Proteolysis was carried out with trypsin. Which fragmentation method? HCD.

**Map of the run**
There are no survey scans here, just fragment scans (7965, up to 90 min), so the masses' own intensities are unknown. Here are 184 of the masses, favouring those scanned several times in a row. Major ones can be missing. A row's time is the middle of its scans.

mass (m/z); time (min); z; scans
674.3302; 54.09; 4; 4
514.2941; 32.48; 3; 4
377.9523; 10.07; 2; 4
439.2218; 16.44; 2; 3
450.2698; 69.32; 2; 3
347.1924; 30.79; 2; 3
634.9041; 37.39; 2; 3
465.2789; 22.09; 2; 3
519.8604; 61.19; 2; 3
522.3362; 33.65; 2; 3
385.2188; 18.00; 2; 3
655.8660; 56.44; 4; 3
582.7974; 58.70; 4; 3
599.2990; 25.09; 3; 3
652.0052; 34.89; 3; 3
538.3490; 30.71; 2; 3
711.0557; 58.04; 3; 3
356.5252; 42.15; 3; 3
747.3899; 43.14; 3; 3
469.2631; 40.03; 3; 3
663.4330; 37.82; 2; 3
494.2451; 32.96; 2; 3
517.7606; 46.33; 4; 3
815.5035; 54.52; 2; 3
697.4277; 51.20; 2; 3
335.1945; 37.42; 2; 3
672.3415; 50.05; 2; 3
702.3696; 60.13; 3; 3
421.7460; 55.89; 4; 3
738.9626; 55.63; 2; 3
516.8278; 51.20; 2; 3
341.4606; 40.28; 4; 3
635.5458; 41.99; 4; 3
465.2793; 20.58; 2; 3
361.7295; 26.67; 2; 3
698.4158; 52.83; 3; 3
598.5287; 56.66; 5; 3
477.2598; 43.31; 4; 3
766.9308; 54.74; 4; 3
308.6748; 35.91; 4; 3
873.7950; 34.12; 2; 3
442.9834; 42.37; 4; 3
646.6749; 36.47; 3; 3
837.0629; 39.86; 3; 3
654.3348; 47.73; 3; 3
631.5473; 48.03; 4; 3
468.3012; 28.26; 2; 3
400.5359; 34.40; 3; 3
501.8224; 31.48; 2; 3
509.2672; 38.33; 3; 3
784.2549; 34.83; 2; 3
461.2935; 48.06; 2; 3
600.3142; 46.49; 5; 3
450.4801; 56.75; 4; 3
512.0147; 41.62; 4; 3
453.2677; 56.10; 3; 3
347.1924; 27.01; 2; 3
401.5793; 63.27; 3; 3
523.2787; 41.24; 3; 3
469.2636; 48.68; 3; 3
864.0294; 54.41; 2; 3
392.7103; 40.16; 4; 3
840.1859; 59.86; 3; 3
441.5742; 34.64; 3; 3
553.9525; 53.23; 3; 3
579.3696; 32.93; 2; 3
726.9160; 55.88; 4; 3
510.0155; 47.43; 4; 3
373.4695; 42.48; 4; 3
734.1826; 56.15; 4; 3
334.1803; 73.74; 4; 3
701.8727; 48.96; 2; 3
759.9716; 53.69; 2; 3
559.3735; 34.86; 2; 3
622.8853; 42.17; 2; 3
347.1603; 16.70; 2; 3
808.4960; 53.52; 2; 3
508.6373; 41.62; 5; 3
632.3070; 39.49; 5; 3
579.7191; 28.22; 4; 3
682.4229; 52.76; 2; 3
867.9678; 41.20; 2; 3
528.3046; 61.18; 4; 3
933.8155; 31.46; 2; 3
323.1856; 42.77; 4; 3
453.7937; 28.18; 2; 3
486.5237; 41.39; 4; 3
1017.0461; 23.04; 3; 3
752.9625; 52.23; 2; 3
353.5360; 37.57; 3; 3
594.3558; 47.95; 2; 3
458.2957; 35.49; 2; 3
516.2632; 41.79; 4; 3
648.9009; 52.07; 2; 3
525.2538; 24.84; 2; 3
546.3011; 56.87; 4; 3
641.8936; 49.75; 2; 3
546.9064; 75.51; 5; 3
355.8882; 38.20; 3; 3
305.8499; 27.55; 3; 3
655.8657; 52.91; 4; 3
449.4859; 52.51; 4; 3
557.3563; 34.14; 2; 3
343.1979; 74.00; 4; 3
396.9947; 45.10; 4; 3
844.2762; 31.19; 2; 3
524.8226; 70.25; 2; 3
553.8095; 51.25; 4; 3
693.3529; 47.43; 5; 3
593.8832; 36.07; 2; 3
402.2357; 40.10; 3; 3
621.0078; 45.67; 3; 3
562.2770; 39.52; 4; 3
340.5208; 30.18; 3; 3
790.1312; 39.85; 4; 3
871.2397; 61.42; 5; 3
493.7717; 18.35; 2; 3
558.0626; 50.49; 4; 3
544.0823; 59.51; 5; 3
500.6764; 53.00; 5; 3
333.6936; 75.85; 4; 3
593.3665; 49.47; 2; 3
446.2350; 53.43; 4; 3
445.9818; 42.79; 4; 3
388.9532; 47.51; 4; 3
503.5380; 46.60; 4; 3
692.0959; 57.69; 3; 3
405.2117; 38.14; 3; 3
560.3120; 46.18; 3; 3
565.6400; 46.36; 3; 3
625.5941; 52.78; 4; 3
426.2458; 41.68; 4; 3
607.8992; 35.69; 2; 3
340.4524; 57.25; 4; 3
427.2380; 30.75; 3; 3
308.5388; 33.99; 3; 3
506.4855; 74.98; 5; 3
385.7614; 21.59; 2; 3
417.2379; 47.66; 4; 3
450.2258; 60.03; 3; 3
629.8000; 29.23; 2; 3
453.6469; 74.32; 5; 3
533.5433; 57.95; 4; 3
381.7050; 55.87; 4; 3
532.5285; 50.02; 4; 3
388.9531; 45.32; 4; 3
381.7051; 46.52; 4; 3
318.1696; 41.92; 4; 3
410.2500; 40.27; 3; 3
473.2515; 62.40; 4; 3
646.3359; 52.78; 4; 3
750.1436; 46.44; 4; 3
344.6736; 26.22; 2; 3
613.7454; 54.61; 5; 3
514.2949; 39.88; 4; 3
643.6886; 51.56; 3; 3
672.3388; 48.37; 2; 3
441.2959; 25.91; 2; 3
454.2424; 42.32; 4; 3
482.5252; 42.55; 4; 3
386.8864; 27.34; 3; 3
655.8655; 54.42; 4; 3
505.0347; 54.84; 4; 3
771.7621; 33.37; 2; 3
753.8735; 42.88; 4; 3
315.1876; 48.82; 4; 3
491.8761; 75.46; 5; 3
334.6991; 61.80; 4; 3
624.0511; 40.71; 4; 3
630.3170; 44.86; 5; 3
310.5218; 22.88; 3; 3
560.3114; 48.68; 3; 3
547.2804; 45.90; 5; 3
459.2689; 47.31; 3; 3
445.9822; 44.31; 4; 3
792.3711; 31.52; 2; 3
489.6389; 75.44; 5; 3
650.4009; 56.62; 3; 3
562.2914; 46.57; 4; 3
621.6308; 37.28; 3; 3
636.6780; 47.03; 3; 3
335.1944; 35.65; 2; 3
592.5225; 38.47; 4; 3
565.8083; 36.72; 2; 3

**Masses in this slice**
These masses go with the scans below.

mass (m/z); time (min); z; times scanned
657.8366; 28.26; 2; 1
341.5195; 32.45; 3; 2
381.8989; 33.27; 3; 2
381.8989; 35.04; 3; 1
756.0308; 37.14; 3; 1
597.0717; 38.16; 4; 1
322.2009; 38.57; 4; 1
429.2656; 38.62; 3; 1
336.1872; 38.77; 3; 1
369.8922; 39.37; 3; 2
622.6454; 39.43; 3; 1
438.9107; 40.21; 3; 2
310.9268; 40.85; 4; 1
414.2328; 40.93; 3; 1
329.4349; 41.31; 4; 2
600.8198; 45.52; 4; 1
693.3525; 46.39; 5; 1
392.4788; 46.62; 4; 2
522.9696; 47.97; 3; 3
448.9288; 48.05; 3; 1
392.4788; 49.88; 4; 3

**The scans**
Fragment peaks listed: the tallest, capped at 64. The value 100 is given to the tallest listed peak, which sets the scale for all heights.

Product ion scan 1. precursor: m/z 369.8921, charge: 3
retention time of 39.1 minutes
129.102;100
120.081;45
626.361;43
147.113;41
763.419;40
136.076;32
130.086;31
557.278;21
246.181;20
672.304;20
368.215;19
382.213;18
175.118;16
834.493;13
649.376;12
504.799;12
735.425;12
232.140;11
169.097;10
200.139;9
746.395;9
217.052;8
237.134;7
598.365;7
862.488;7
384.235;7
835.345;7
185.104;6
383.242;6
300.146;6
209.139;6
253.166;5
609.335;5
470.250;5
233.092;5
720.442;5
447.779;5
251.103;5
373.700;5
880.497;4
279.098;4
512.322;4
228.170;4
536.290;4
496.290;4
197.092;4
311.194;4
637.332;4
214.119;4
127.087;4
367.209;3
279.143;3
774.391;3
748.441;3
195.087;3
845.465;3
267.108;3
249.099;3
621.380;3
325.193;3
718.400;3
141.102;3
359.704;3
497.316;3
Annotated peaks:
- y(1), 147.113
- y(2), 246.181
- y(3), 383.242
- y(7)(2+), 447.779
- y(8)(2+), 504.799
- b(2), 214.119
- b(7), 862.488
- y(1)-18, 129.102
- y(1)-17, 130.086
- y(2)-18, 228.170
- y(8)-17(2+), 496.290
- b(2)-17, 197.092
- b(7)-17, 845.465
- a(7), 834.493
Peptide candidates:
#1 VNIRIEHVK (confident, 99%)

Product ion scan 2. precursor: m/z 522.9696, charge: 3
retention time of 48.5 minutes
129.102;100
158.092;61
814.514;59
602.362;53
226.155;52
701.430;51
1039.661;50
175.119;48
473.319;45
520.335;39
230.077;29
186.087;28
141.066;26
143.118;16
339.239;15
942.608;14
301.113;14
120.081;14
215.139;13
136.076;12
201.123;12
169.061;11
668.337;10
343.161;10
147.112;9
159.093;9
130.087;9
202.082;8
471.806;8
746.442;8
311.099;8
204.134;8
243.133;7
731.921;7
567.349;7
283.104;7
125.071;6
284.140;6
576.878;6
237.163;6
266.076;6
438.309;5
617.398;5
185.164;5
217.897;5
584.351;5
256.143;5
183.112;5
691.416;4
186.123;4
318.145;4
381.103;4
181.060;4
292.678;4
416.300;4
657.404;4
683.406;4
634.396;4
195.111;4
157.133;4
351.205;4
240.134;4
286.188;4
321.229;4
Annotated peaks:
- y(1), 175.119
- y(3), 416.300
- y(4), 473.319
- y(4)(2+), 237.163
- y(5), 602.362
- y(6), 701.430
- y(7), 814.514
- y(8), 942.608
- y(8)(2+), 471.806
- y(9), 1039.661
- y(9)(2+), 520.335
- y(10)(2+), 576.878
- y(11)(2+), 634.396
- y(12)(2+), 691.416
- b(2), 186.087
- y(2)-17, 286.188
- y(5)-18, 584.351
- y(5)-18(2+), 292.678
- b(2)-17, 169.061
- b(3)-17, 283.104
- a(2), 158.092
- internal ND-28, 202.082
- internal PK, 226.155
- internal ND, 230.077
- internal AND, 301.113
- internal LPK, 339.239
- internal NDL, 343.161
- internal PKLV, 438.309
- internal PKLVE, 567.349
Peptide candidates:
#1 NANDLPKLVEGLKR (confident, 99%)

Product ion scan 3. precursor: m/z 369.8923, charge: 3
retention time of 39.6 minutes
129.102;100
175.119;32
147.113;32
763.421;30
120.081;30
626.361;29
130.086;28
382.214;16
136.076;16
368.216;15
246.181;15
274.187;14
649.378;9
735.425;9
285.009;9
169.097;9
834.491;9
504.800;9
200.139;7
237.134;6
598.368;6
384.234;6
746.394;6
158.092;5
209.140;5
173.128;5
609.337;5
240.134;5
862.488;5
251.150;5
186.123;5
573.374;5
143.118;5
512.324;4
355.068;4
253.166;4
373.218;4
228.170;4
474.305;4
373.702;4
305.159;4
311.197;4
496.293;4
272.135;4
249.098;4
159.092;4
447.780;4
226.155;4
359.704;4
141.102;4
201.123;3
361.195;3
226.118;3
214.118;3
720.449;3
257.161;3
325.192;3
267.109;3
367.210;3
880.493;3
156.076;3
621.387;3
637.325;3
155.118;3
Same precursor as scan 1. The peaks in common include scan 1's b(2), b(7), y(1), y(2), y(7)(2+) and y(8)(2+).
Annotated peaks:
- y(1), 147.113
- y(2), 246.181
- y(7)(2+), 447.780
- y(8)(2+), 504.800
- b(2), 214.118
- b(7), 862.488
- y(1)-18, 129.102
- y(1)-17, 130.086
- y(2)-18, 228.170
- a(2), 186.123
- a(7), 834.491
Peptide candidates:
#1 VNIRIEHVK (fairly confident, 95%)

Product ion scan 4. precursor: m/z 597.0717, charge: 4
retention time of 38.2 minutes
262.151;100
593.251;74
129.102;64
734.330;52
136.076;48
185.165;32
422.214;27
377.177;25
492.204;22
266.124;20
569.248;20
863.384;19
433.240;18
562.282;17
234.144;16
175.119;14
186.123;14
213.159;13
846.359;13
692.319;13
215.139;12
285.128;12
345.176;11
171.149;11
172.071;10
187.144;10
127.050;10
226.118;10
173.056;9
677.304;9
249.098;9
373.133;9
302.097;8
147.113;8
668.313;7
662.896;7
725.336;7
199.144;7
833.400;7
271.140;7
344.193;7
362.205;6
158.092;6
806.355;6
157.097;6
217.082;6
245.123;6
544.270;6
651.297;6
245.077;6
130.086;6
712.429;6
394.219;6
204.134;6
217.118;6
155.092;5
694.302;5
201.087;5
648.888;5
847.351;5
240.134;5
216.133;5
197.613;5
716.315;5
Annotated peaks:
- y(1), 175.119
- y(2), 262.151
- y(3), 377.177
- y(4), 492.204
- y(5), 593.251
- y(6), 692.319
- y(7), 806.355
- y(8), 863.384
- b(2), 213.159
- y(1)-17, 158.092
- y(2)-17, 245.123
- y(8)-17, 846.359
- a(2), 185.165
- internal VGN, 271.140
Peptide candidates:
#1 LVKNNQEGKTLVVVGNVTDDSR (confident, 99%)

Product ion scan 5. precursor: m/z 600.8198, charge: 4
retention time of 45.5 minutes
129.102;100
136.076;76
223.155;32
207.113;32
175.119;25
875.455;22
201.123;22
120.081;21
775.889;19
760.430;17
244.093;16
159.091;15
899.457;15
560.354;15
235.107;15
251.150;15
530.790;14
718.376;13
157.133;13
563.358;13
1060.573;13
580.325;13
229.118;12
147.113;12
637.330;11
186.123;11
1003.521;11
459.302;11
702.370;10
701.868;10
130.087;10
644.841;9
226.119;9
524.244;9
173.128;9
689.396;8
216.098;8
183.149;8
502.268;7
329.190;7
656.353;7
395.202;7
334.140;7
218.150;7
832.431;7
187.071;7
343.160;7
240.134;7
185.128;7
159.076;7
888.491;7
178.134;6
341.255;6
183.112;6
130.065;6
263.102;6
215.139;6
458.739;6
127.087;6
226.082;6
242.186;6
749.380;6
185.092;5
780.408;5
Annotated peaks: nothing assigned
Peptide candidates: no confident match

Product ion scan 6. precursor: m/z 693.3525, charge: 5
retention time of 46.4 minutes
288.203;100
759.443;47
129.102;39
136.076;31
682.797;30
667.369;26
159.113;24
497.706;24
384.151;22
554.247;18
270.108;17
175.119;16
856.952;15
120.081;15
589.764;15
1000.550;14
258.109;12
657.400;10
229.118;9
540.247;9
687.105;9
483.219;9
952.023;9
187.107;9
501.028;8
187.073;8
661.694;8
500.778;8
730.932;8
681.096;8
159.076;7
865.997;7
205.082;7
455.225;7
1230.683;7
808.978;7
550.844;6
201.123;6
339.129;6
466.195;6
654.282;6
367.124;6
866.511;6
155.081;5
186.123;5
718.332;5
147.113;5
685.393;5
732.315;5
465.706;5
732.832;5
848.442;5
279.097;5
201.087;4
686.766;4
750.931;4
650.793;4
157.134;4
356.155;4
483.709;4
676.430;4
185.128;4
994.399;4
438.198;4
Annotated peaks:
- y(1), 175.119
- y(2), 288.203
- b(2), 187.107
- b(8), 994.399
- b(8)(2+), 497.706
- b(9)(2+), 554.247
- a(2), 159.113
- internal PGD, 270.108
- internal PGDN, 384.151
- internal PGDNV, 483.219
- imm F, 120.081
Peptide candidates:
#1 SVEM(+15.99)HHEQLVEGVPGDNVGFNVKNVSVKEIR (tentative, 60%)
#2 other (tentative, 40%)

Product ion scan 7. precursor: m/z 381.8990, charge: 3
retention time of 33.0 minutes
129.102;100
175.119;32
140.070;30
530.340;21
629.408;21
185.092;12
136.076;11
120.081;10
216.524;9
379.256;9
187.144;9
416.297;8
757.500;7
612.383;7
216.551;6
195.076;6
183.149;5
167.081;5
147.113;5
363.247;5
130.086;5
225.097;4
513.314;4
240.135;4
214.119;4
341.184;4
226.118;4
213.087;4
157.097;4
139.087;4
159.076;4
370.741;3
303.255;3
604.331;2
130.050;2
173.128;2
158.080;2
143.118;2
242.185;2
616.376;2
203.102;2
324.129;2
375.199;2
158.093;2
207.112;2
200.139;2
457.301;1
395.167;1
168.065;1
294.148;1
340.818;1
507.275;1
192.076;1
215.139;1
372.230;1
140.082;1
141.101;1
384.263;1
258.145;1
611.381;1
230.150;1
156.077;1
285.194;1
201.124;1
Annotated peaks:
- y(1), 175.119
- y(3), 416.297
- y(4), 530.340
- y(5), 629.408
- y(6), 757.500
- y(6)(2+), 379.256
- y(8)(2+), 457.301
- b(5)(2+), 258.145
- y(1)-17, 158.093
- y(3)-17(2+), 200.139
- y(4)-17, 513.314
- y(5)-17, 612.383
- y(6)-17(2+), 370.741
- b(2)-18, 213.087
- a(2), 203.102
- internal GVK, 285.194
- internal GVKV, 384.263
Peptide candidates:
#1 ETGVKVNLKR (confident, 99%)

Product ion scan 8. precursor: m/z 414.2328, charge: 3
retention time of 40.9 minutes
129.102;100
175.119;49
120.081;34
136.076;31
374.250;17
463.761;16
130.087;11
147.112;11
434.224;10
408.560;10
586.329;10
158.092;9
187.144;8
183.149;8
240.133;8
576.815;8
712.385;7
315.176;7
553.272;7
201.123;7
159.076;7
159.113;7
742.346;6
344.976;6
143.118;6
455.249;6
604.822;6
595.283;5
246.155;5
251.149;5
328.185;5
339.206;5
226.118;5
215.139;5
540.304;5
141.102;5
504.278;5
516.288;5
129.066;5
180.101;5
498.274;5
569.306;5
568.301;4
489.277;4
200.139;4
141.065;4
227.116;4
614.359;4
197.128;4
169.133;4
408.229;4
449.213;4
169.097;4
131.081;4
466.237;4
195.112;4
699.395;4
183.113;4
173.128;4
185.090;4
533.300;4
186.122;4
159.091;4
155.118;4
Annotated peaks:
- y(1), 175.119
- y(2), 246.155
- y(3), 374.250
- y(4), 489.277
- y(5), 586.329
- y(8)(2+), 463.761
- b(2), 159.076
- b(3), 315.176
- b(3)(2+), 158.092
- b(6)(2+), 328.185
- b(8)(2+), 434.224
- b(9)(2+), 498.274
- y(5)-17, 569.306
- y(8)-17(2+), 455.249
- y(9)-17(2+), 533.300
- y(10)-17(2+), 576.815
- b(2)-18, 141.065
- a(2), 131.081
- parent-18(3+), 408.229
- parent-17(3+), 408.560
- internal PSRPD, 553.272
Peptide candidates:
#1 ASRPSRPDKAR (confident, 99%)

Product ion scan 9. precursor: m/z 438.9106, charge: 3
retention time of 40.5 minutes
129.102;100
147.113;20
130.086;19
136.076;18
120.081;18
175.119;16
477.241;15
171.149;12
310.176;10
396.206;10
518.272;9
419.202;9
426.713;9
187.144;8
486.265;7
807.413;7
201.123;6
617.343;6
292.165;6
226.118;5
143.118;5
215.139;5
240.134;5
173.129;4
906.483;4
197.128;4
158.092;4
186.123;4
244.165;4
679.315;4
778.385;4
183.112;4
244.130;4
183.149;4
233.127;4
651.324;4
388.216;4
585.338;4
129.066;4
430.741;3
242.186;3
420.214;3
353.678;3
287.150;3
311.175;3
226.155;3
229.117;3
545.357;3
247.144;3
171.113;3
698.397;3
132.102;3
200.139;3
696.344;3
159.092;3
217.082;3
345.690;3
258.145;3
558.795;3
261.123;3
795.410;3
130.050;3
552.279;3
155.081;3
Annotated peaks:
- y(1), 147.113
- y(2), 310.176
- y(5), 698.397
- y(8)(2+), 558.795
- b(5), 617.343
- y(1)-18, 129.102
- y(1)-17, 130.086
- y(2)-18, 292.165
- y(6)-18, 795.410
- a(2), 171.149
- internal FRD, 419.202
- internal VFRD, 518.272
- internal PYKY, 552.279
- imm F, 120.081
- imm Y, 136.076
Peptide candidates:
#1 VVFRDPYKYK (fairly confident, 90%)

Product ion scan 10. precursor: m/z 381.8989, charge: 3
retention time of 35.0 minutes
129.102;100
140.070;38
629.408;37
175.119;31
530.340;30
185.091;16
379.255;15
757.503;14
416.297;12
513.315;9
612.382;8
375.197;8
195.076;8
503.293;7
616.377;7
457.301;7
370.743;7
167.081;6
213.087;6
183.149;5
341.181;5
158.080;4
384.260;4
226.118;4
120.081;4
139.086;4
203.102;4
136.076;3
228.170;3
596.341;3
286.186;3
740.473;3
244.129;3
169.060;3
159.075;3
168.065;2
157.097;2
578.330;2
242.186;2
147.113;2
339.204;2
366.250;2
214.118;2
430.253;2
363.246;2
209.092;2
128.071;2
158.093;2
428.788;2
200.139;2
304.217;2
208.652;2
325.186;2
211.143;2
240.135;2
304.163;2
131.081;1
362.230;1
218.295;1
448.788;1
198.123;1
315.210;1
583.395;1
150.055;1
Same precursor as scan 7, but 2 min later. The peaks in common include that scan's y(1), y(3), y(4), y(5), y(6), y(6)(2+) and y(8)(2+).
Annotated peaks:
- y(1), 175.119
- y(3), 416.297
- y(3)(2+), 208.652
- y(4), 530.340
- y(5), 629.408
- y(5)(2+), 315.210
- y(6), 757.503
- y(6)(2+), 379.255
- y(7)(2+), 428.788
- y(8)(2+), 457.301
- y(1)-17, 158.093
- y(2)-17, 286.186
- y(3)-17(2+), 200.139
- y(4)-17, 513.315
- y(5)-17, 612.382
- y(6)-17, 740.473
- y(6)-17(2+), 370.743
- y(8)-17(2+), 448.788
- b(2)-18, 213.087
- b(6)-18, 596.341
- a(2), 203.102
- internal GV-28, 129.102
- internal TG-28, 131.081
- internal GV, 157.097
- internal TG, 159.075
- internal VN, 214.118
- internal VK, 228.170
- internal LK, 242.186
- internal GVKV, 384.260
Peptide candidates:
#1 ETGVKVNLKR (confident, 99%)

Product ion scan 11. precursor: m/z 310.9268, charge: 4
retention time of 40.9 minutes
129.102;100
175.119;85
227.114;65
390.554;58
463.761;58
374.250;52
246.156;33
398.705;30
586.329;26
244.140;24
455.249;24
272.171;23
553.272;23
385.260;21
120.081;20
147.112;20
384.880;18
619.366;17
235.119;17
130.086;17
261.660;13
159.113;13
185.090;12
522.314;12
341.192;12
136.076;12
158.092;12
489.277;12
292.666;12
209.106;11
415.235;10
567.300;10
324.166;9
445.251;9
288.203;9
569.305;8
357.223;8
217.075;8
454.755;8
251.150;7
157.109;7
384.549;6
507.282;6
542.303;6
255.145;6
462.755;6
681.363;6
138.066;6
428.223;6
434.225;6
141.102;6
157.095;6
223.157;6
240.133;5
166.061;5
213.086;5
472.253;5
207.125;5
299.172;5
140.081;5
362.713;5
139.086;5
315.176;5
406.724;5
The same neutral mass as scan 8, at another charge and at about the same time. Recurring here: that scan's b(3)(2+), b(8)(2+), y(1), y(2), y(3), y(4), y(5) and y(8)(2+).
Annotated peaks:
- y(1), 175.119
- y(2), 246.156
- y(3), 374.250
- y(4), 489.277
- y(5), 586.329
- y(7)(2+), 415.235
- y(8)(2+), 463.761
- y(10)(3+), 390.554
- b(3), 315.176
- b(3)(2+), 158.092
- b(8)(2+), 434.225
- y(1)-18, 157.109
- y(3)-17, 357.223
- y(4)-17, 472.253
- y(5)-17, 569.305
- y(6)-18(2+), 362.713
- y(7)-17(2+), 406.724
- y(8)-18(2+), 454.755
- y(8)-17(2+), 455.249
- internal SRP, 341.192
- internal SRPS, 428.223
- internal PSRPD, 553.272
- internal PSRPDK, 681.363
Peptide candidates:
#1 ASRPSRPDKAR (confident, 99%)

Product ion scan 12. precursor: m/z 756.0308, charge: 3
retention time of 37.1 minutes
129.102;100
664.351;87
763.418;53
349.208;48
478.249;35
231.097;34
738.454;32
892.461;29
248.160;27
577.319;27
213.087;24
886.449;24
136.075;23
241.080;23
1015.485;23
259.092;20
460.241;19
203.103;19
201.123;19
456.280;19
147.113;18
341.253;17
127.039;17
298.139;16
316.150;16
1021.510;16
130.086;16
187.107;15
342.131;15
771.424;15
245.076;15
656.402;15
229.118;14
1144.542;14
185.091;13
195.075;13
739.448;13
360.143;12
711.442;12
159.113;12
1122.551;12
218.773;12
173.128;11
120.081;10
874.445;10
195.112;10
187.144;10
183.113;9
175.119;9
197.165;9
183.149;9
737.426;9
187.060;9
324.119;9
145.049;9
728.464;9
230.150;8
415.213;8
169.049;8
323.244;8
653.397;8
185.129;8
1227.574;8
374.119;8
Annotated peaks:
- y(1), 147.113
- y(2), 248.160
- y(3), 349.208
- y(4), 478.249
- y(5), 577.319
- y(6), 664.351
- y(7), 763.418
- y(8), 892.461
- y(9), 1021.510
- y(10), 1122.551
- b(3), 341.253
- b(4), 456.280
- b(6), 656.402
- b(7), 771.424
- b(8), 886.449
- b(9), 1015.485
- b(10), 1144.542
- y(1)-18, 129.102
- y(1)-17, 130.086
- y(2)-18, 230.150
- y(4)-18, 460.241
- y(8)-18, 874.445
- b(3)-18, 323.244
- b(11)-18, 1227.574
- internal VS-28, 159.113
- internal SL-28, 173.128
- internal SL-18, 183.113
- internal TT-18, 185.091
- internal VS, 187.107
- internal SL, 201.123
- internal TT, 203.103
- internal ET-18, 213.087
- internal ID, 229.118
- internal ET, 231.097
- internal EE-18, 241.080
- internal DE, 245.076
- internal EE, 259.092
- internal IDS-18, 298.139
- internal IDS, 316.150
- internal EET-18, 342.131
- internal EET, 360.143
- internal DEE, 374.119
Peptide candidates:
#1 KVIDSLDDEETEEVSVETTK (confident, 99%)

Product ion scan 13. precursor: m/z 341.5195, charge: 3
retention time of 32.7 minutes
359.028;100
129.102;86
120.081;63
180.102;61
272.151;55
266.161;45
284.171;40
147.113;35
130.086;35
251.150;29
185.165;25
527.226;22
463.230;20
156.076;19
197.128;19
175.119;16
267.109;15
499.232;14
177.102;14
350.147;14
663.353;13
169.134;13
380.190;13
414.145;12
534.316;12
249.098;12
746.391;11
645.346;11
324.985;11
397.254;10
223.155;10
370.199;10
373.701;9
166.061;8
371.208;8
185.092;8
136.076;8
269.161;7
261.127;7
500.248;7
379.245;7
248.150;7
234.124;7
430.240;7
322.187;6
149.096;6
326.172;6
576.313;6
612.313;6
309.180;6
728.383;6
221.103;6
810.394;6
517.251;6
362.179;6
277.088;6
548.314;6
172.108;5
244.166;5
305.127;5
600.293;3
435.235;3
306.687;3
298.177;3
Annotated peaks:
- y(1), 147.113
- y(2), 284.171
- y(3), 397.254
- y(4), 534.316
- y(5), 663.353
- y(6), 810.394
- b(6)(2+), 370.199
- y(1)-18, 129.102
- y(1)-17, 130.086
- y(2)-18, 266.161
- y(3)-18, 379.245
- y(5)-18, 645.346
- y(6)-64, 746.391
- a(2), 185.165
Peptide candidates:
#1 VLM(+15.99)EHIHK (confident, 99%)

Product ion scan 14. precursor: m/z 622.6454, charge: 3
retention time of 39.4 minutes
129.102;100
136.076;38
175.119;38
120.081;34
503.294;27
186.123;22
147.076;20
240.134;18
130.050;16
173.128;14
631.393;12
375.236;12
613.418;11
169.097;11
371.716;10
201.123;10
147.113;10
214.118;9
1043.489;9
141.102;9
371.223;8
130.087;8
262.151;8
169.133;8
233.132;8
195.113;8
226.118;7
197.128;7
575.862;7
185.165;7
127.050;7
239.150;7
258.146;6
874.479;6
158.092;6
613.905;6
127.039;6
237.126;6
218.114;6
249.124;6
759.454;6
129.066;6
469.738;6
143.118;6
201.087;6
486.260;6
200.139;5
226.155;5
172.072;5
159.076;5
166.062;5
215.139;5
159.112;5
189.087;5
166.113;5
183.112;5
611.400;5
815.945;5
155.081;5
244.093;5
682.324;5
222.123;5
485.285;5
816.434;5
Annotated peaks:
- y(1), 175.119
- y(2), 262.151
- y(3), 375.236
- y(4), 503.294
- y(5), 631.393
- y(6), 759.454
- y(7), 874.479
- b(2), 172.072
- b(12)(2+), 682.324
- y(1)-17, 158.092
- y(4)-18, 485.285
- y(6)-18(2+), 371.223
- y(6)-17(2+), 371.716
- b(10)-64, 1043.489
- imm F, 120.081
Peptide candidates:
#1 GNGM(+15.99)VRDVFDQKQLSR (confident, 99%)

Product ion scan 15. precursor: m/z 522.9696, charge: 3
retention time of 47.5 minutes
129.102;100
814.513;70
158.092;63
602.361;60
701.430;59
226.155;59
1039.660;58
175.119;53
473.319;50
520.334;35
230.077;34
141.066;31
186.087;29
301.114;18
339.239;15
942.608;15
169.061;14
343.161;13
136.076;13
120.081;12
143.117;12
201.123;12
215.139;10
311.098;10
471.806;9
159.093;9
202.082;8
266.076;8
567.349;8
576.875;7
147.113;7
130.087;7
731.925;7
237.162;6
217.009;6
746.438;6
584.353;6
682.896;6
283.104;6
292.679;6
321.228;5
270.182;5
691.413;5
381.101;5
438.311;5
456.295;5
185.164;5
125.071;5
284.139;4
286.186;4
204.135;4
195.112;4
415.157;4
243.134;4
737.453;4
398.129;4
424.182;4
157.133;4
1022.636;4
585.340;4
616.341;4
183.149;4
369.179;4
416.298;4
The same precursor as scan 2. Shared peaks include that scan's y(6), y(7), y(8), y(8)(2+), y(9), y(9)(2+), y(10)(2+) and y(12)(2+).
Annotated peaks:
- y(1), 175.119
- y(3), 416.298
- y(4), 473.319
- y(4)(2+), 237.162
- y(5), 602.361
- y(6), 701.430
- y(7), 814.513
- y(8), 942.608
- y(8)(2+), 471.806
- y(9), 1039.660
- y(9)(2+), 520.334
- y(10)(2+), 576.875
- y(12)(2+), 691.413
- b(2), 186.087
- b(4), 415.157
- y(2)-17, 286.186
- y(4)-17, 456.295
- y(5)-18, 584.353
- y(5)-17, 585.340
- y(5)-18(2+), 292.679
- y(9)-17, 1022.636
- y(12)-17(2+), 682.896
- b(2)-17, 169.061
- b(3)-17, 283.104
- b(4)-17, 398.129
- a(2), 158.092
- internal ND-28, 202.082
- internal PK, 226.155
- internal ND, 230.077
- internal AND, 301.114
- internal LPK, 339.239
- internal NDL, 343.161
- internal PKLVE, 567.349
Peptide candidates:
#1 NANDLPKLVEGLKR (confident, 99%)

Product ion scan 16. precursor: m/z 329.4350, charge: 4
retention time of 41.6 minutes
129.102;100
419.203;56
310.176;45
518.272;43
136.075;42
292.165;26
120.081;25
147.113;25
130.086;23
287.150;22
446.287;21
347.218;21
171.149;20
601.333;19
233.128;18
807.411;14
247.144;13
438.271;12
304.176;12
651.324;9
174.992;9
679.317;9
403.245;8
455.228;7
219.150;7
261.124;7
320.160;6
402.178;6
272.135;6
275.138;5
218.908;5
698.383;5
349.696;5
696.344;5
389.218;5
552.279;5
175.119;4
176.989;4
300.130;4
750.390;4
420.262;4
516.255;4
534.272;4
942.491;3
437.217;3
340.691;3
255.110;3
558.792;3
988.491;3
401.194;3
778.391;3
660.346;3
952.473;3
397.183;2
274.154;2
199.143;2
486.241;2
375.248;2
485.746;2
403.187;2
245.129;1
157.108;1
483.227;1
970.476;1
Same neutral mass as scan 9, in a different charge state. Shared peaks include that scan's y(1), y(2), y(5) and y(8)(2+).
Annotated peaks:
- y(1), 147.113
- y(2), 310.176
- y(3), 438.271
- y(4), 601.333
- y(5), 698.383
- y(5)(2+), 349.696
- y(8)(2+), 558.792
- b(2), 199.143
- y(1)-18, 129.102
- y(1)-17, 130.086
- y(2)-18, 292.165
- y(3)-18, 420.262
- a(2), 171.149
- internal PYK, 389.218
- internal VFR, 403.245
- internal FRD, 419.203
- internal YKY, 455.228
- internal FRDP, 516.255
- internal VFRD, 518.272
- internal PYKY, 552.279
- imm F, 120.081
- imm Y, 136.075
Peptide candidates:
#1 VVFRDPYKYK (confident, 99%)

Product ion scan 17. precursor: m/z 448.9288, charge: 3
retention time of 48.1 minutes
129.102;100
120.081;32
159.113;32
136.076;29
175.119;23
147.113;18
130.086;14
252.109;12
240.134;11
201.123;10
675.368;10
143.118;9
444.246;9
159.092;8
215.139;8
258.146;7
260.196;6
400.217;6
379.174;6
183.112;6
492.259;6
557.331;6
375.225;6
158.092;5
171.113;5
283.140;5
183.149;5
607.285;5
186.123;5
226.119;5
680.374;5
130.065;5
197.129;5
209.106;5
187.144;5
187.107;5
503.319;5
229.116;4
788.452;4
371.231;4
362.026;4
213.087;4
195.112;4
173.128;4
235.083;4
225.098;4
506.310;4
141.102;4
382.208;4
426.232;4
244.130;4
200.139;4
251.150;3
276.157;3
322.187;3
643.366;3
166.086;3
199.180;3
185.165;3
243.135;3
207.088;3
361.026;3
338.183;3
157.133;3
Annotated peaks:
- y(1), 147.113
- y(2), 276.157
- y(3), 375.225
- y(4), 503.319
- y(6), 675.368
- y(7), 788.452
- b(2), 187.107
- b(4), 444.246
- b(5), 557.331
- y(1)-18, 129.102
- y(1)-17, 130.086
- y(2)-18, 258.146
- b(4)-18, 426.232
- a(2), 159.113
- internal KEI, 371.231
- internal GDKV, 400.217
Peptide candidates:
#1 SVKEILGDKVEK (confident, 99%)

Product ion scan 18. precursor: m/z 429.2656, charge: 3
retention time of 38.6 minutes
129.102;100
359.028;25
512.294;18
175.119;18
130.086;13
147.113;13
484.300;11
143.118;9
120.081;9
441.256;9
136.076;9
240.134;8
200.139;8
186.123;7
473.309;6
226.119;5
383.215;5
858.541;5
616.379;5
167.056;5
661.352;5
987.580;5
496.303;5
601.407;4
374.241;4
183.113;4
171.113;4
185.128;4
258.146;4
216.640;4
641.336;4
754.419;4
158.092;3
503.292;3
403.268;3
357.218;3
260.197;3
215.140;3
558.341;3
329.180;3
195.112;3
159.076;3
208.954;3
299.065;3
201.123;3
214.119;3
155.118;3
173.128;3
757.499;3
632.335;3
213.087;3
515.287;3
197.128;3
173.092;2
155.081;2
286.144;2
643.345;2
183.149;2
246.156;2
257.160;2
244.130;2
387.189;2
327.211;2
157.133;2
Annotated peaks:
- y(1), 147.113
- y(2), 260.197
- y(3), 374.241
- y(4), 473.309
- y(5), 601.407
- y(7), 757.499
- y(8), 858.541
- y(9), 987.580
- y(10)(2+), 558.341
- b(2), 171.113
- y(1)-18, 129.102
- y(1)-17, 130.086
- y(3)-17, 357.218
- a(2), 143.118
Peptide candidates:
#1 VAKETGVKVNLK (confident, 99%)

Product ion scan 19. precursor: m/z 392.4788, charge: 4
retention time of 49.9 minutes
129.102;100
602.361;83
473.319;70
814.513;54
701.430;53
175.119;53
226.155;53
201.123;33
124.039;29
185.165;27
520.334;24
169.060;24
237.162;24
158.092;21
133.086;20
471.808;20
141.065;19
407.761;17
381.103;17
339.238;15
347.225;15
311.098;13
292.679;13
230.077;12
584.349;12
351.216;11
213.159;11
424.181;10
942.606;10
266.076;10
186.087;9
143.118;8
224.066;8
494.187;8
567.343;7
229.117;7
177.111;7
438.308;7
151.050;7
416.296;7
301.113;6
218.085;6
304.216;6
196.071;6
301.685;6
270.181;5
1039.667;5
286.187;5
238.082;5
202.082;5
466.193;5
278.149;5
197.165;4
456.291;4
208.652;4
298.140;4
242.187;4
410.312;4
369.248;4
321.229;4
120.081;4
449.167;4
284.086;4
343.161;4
Same neutral mass as scan 2, in a different charge state. The peaks in common include scan 2's y(4)(2+), y(5), y(6), y(7), y(8), y(8)(2+), y(9) and y(9)(2+).
Annotated peaks:
- y(1), 175.119
- y(3), 416.296
- y(3)(2+), 208.652
- y(4), 473.319
- y(4)(2+), 237.162
- y(5), 602.361
- y(5)(2+), 301.685
- y(6), 701.430
- y(6)(2+), 351.216
- y(7), 814.513
- y(7)(2+), 407.761
- y(8), 942.606
- y(8)(2+), 471.808
- y(9), 1039.667
- y(9)(2+), 520.334
- y(9)(3+), 347.225
- b(2), 186.087
- y(2)-17, 286.187
- y(4)-17, 456.291
- y(5)-18, 584.349
- y(5)-18(2+), 292.679
- b(2)-17, 169.060
- a(2), 158.092
- internal LV-28, 185.165
- internal DL-28, 201.123
- internal ND-28, 202.082
- internal LV, 213.159
- internal PK, 226.155
- internal DL, 229.117
- internal ND, 230.077
- internal KL, 242.187
- internal AND, 301.113
- internal LPK, 339.238
- internal NDL, 343.161
- internal PKLV, 438.308
Peptide candidates:
#1 NANDLPKLVEGLKR (confident, 99%)

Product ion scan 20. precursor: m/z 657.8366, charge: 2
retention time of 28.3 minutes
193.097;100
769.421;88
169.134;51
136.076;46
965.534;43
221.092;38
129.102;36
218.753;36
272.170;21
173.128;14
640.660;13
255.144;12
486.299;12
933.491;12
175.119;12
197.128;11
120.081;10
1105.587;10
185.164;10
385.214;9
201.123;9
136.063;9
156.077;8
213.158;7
Annotated peaks:
- y(1), 175.119
- y(2), 272.170
- y(4), 486.299
- y(7), 769.421
- y(7)(2+), 385.214
- y(9), 965.534
- b(2), 221.092
- y(2)-17, 255.144
- a(2), 193.097
- internal PV-28, 169.134
- internal PV, 197.128
- imm Y, 136.076
Peptide candidates:
#1 GYEPVPGETIPR (confident, 99%)

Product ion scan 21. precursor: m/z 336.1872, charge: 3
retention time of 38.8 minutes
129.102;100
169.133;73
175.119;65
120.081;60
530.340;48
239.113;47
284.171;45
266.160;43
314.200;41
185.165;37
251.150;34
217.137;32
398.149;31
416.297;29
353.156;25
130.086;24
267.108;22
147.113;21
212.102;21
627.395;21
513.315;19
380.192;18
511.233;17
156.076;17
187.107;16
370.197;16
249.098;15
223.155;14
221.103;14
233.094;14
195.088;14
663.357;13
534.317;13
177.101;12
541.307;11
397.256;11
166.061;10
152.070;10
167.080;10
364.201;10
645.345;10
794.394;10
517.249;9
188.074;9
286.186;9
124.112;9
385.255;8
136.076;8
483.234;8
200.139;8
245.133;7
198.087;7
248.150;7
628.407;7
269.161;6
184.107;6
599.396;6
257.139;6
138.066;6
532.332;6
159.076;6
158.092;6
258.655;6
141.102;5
Compared with scan 13, the neutral mass is about 16.00 Da lighter. Shared peaks include that scan's y(1), y(2), y(3), y(4) and y(5). Shifted by that mass: scan 13's y(6) to 794.394.
Annotated peaks:
- y(1), 147.113
- y(2), 284.171
- y(3), 397.256
- y(4), 534.317
- y(5), 663.357
- y(6), 794.394
- y(1)-18, 129.102
- y(1)-17, 130.086
- y(2)-18, 266.160
- y(5)-18, 645.345
- a(2), 185.165
Peptide candidates:
#1 VLMEHIHK (fairly confident, 90%)

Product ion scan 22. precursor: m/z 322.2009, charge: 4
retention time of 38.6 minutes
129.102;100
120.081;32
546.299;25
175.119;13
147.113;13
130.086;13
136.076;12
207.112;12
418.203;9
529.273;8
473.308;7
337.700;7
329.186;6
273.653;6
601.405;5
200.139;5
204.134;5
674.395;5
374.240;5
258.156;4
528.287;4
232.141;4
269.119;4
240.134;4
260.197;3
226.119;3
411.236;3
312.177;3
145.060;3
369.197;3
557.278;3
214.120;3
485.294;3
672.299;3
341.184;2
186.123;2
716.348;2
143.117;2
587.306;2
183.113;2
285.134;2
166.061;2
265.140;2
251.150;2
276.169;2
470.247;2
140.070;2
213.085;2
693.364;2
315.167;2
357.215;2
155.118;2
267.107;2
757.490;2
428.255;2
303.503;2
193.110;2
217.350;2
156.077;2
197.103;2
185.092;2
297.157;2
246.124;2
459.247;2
Same neutral mass as scan 18, in a different charge state and at about the same time. The peaks in common include that scan's y(1), y(2), y(3), y(4), y(5) and y(7).
Annotated peaks:
- y(1), 147.113
- y(2), 260.197
- y(3), 374.240
- y(4), 473.308
- y(5), 601.405
- y(7), 757.490
- b(4), 428.255
- y(1)-18, 129.102
- y(1)-17, 130.086
- y(3)-17, 357.215
- y(9)-18(2+), 485.294
- a(2), 143.117
Peptide candidates:
#1 VAKETGVKVNLK (fairly confident, 90%)

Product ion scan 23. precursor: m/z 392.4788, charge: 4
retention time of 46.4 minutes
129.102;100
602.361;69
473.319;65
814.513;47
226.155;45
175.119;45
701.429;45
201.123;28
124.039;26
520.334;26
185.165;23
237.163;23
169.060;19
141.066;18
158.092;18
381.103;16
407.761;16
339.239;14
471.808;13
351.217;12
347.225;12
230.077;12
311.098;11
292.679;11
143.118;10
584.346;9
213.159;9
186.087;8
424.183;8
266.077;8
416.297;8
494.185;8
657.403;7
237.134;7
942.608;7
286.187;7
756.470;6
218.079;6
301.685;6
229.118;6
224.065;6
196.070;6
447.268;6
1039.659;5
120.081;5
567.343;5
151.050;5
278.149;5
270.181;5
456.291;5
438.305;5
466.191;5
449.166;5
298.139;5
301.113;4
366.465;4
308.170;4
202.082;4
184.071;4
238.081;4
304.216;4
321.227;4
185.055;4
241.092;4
The same precursor as scan 19, but 4 min earlier. Recurring here: that scan's y(6)(2+), y(7), y(7)(2+), y(8), y(8)(2+), y(9), y(9)(2+) and y(9)(3+).
Annotated peaks:
- y(1), 175.119
- y(3), 416.297
- y(4), 473.319
- y(4)(2+), 237.163
- y(5), 602.361
- y(5)(2+), 301.685
- y(6), 701.429
- y(6)(2+), 351.217
- y(7), 814.513
- y(7)(2+), 407.761
- y(8), 942.608
- y(8)(2+), 471.808
- y(9), 1039.659
- y(9)(2+), 520.334
- y(9)(3+), 347.225
- b(2), 186.087
- y(2)-17, 286.187
- y(4)-17, 456.291
- y(5)-18, 584.346
- y(5)-18(2+), 292.679
- b(2)-17, 169.060
- a(2), 158.092
- internal LV-28, 185.165
- internal DL-28, 201.123
- internal ND-28, 202.082
- internal LV, 213.159
- internal PK, 226.155
- internal DL, 229.118
- internal ND, 230.077
- internal AND, 301.113
- internal LPK, 339.239
- internal PKLV, 438.305
Peptide candidates:
#1 NANDLPKLVEGLKR (confident, 99%)

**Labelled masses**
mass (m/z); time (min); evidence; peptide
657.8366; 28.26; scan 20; GYEPVPGETIPR
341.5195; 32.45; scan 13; VLM(+15.99)EHIHK
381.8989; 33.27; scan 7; ETGVKVNLKR
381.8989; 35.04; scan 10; ETGVKVNLKR
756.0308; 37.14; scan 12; KVIDSLDDEETEEVSVETTK
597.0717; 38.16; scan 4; LVKNNQEGKTLVVVGNVTDDSR
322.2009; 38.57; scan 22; VAKETGVKVNLK
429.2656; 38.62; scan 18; VAKETGVKVNLK
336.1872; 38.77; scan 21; VLMEHIHK
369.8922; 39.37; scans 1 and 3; VNIRIEHVK
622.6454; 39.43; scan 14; GNGM(+15.99)VRDVFDQKQLSR
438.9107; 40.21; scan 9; VVFRDPYKYK
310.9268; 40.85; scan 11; ASRPSRPDKAR
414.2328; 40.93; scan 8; ASRPSRPDKAR
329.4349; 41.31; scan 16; VVFRDPYKYK
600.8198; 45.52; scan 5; unlabelled
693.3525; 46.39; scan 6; SVEM(+15.99)HHEQLVEGVPGDNVGFNVKNVSVKEIR (uncertain)
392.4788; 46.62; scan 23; NANDLPKLVEGLKR
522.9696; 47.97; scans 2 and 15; NANDLPKLVEGLKR
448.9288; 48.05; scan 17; SVKEILGDKVEK
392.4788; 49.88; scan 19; NANDLPKLVEGLKR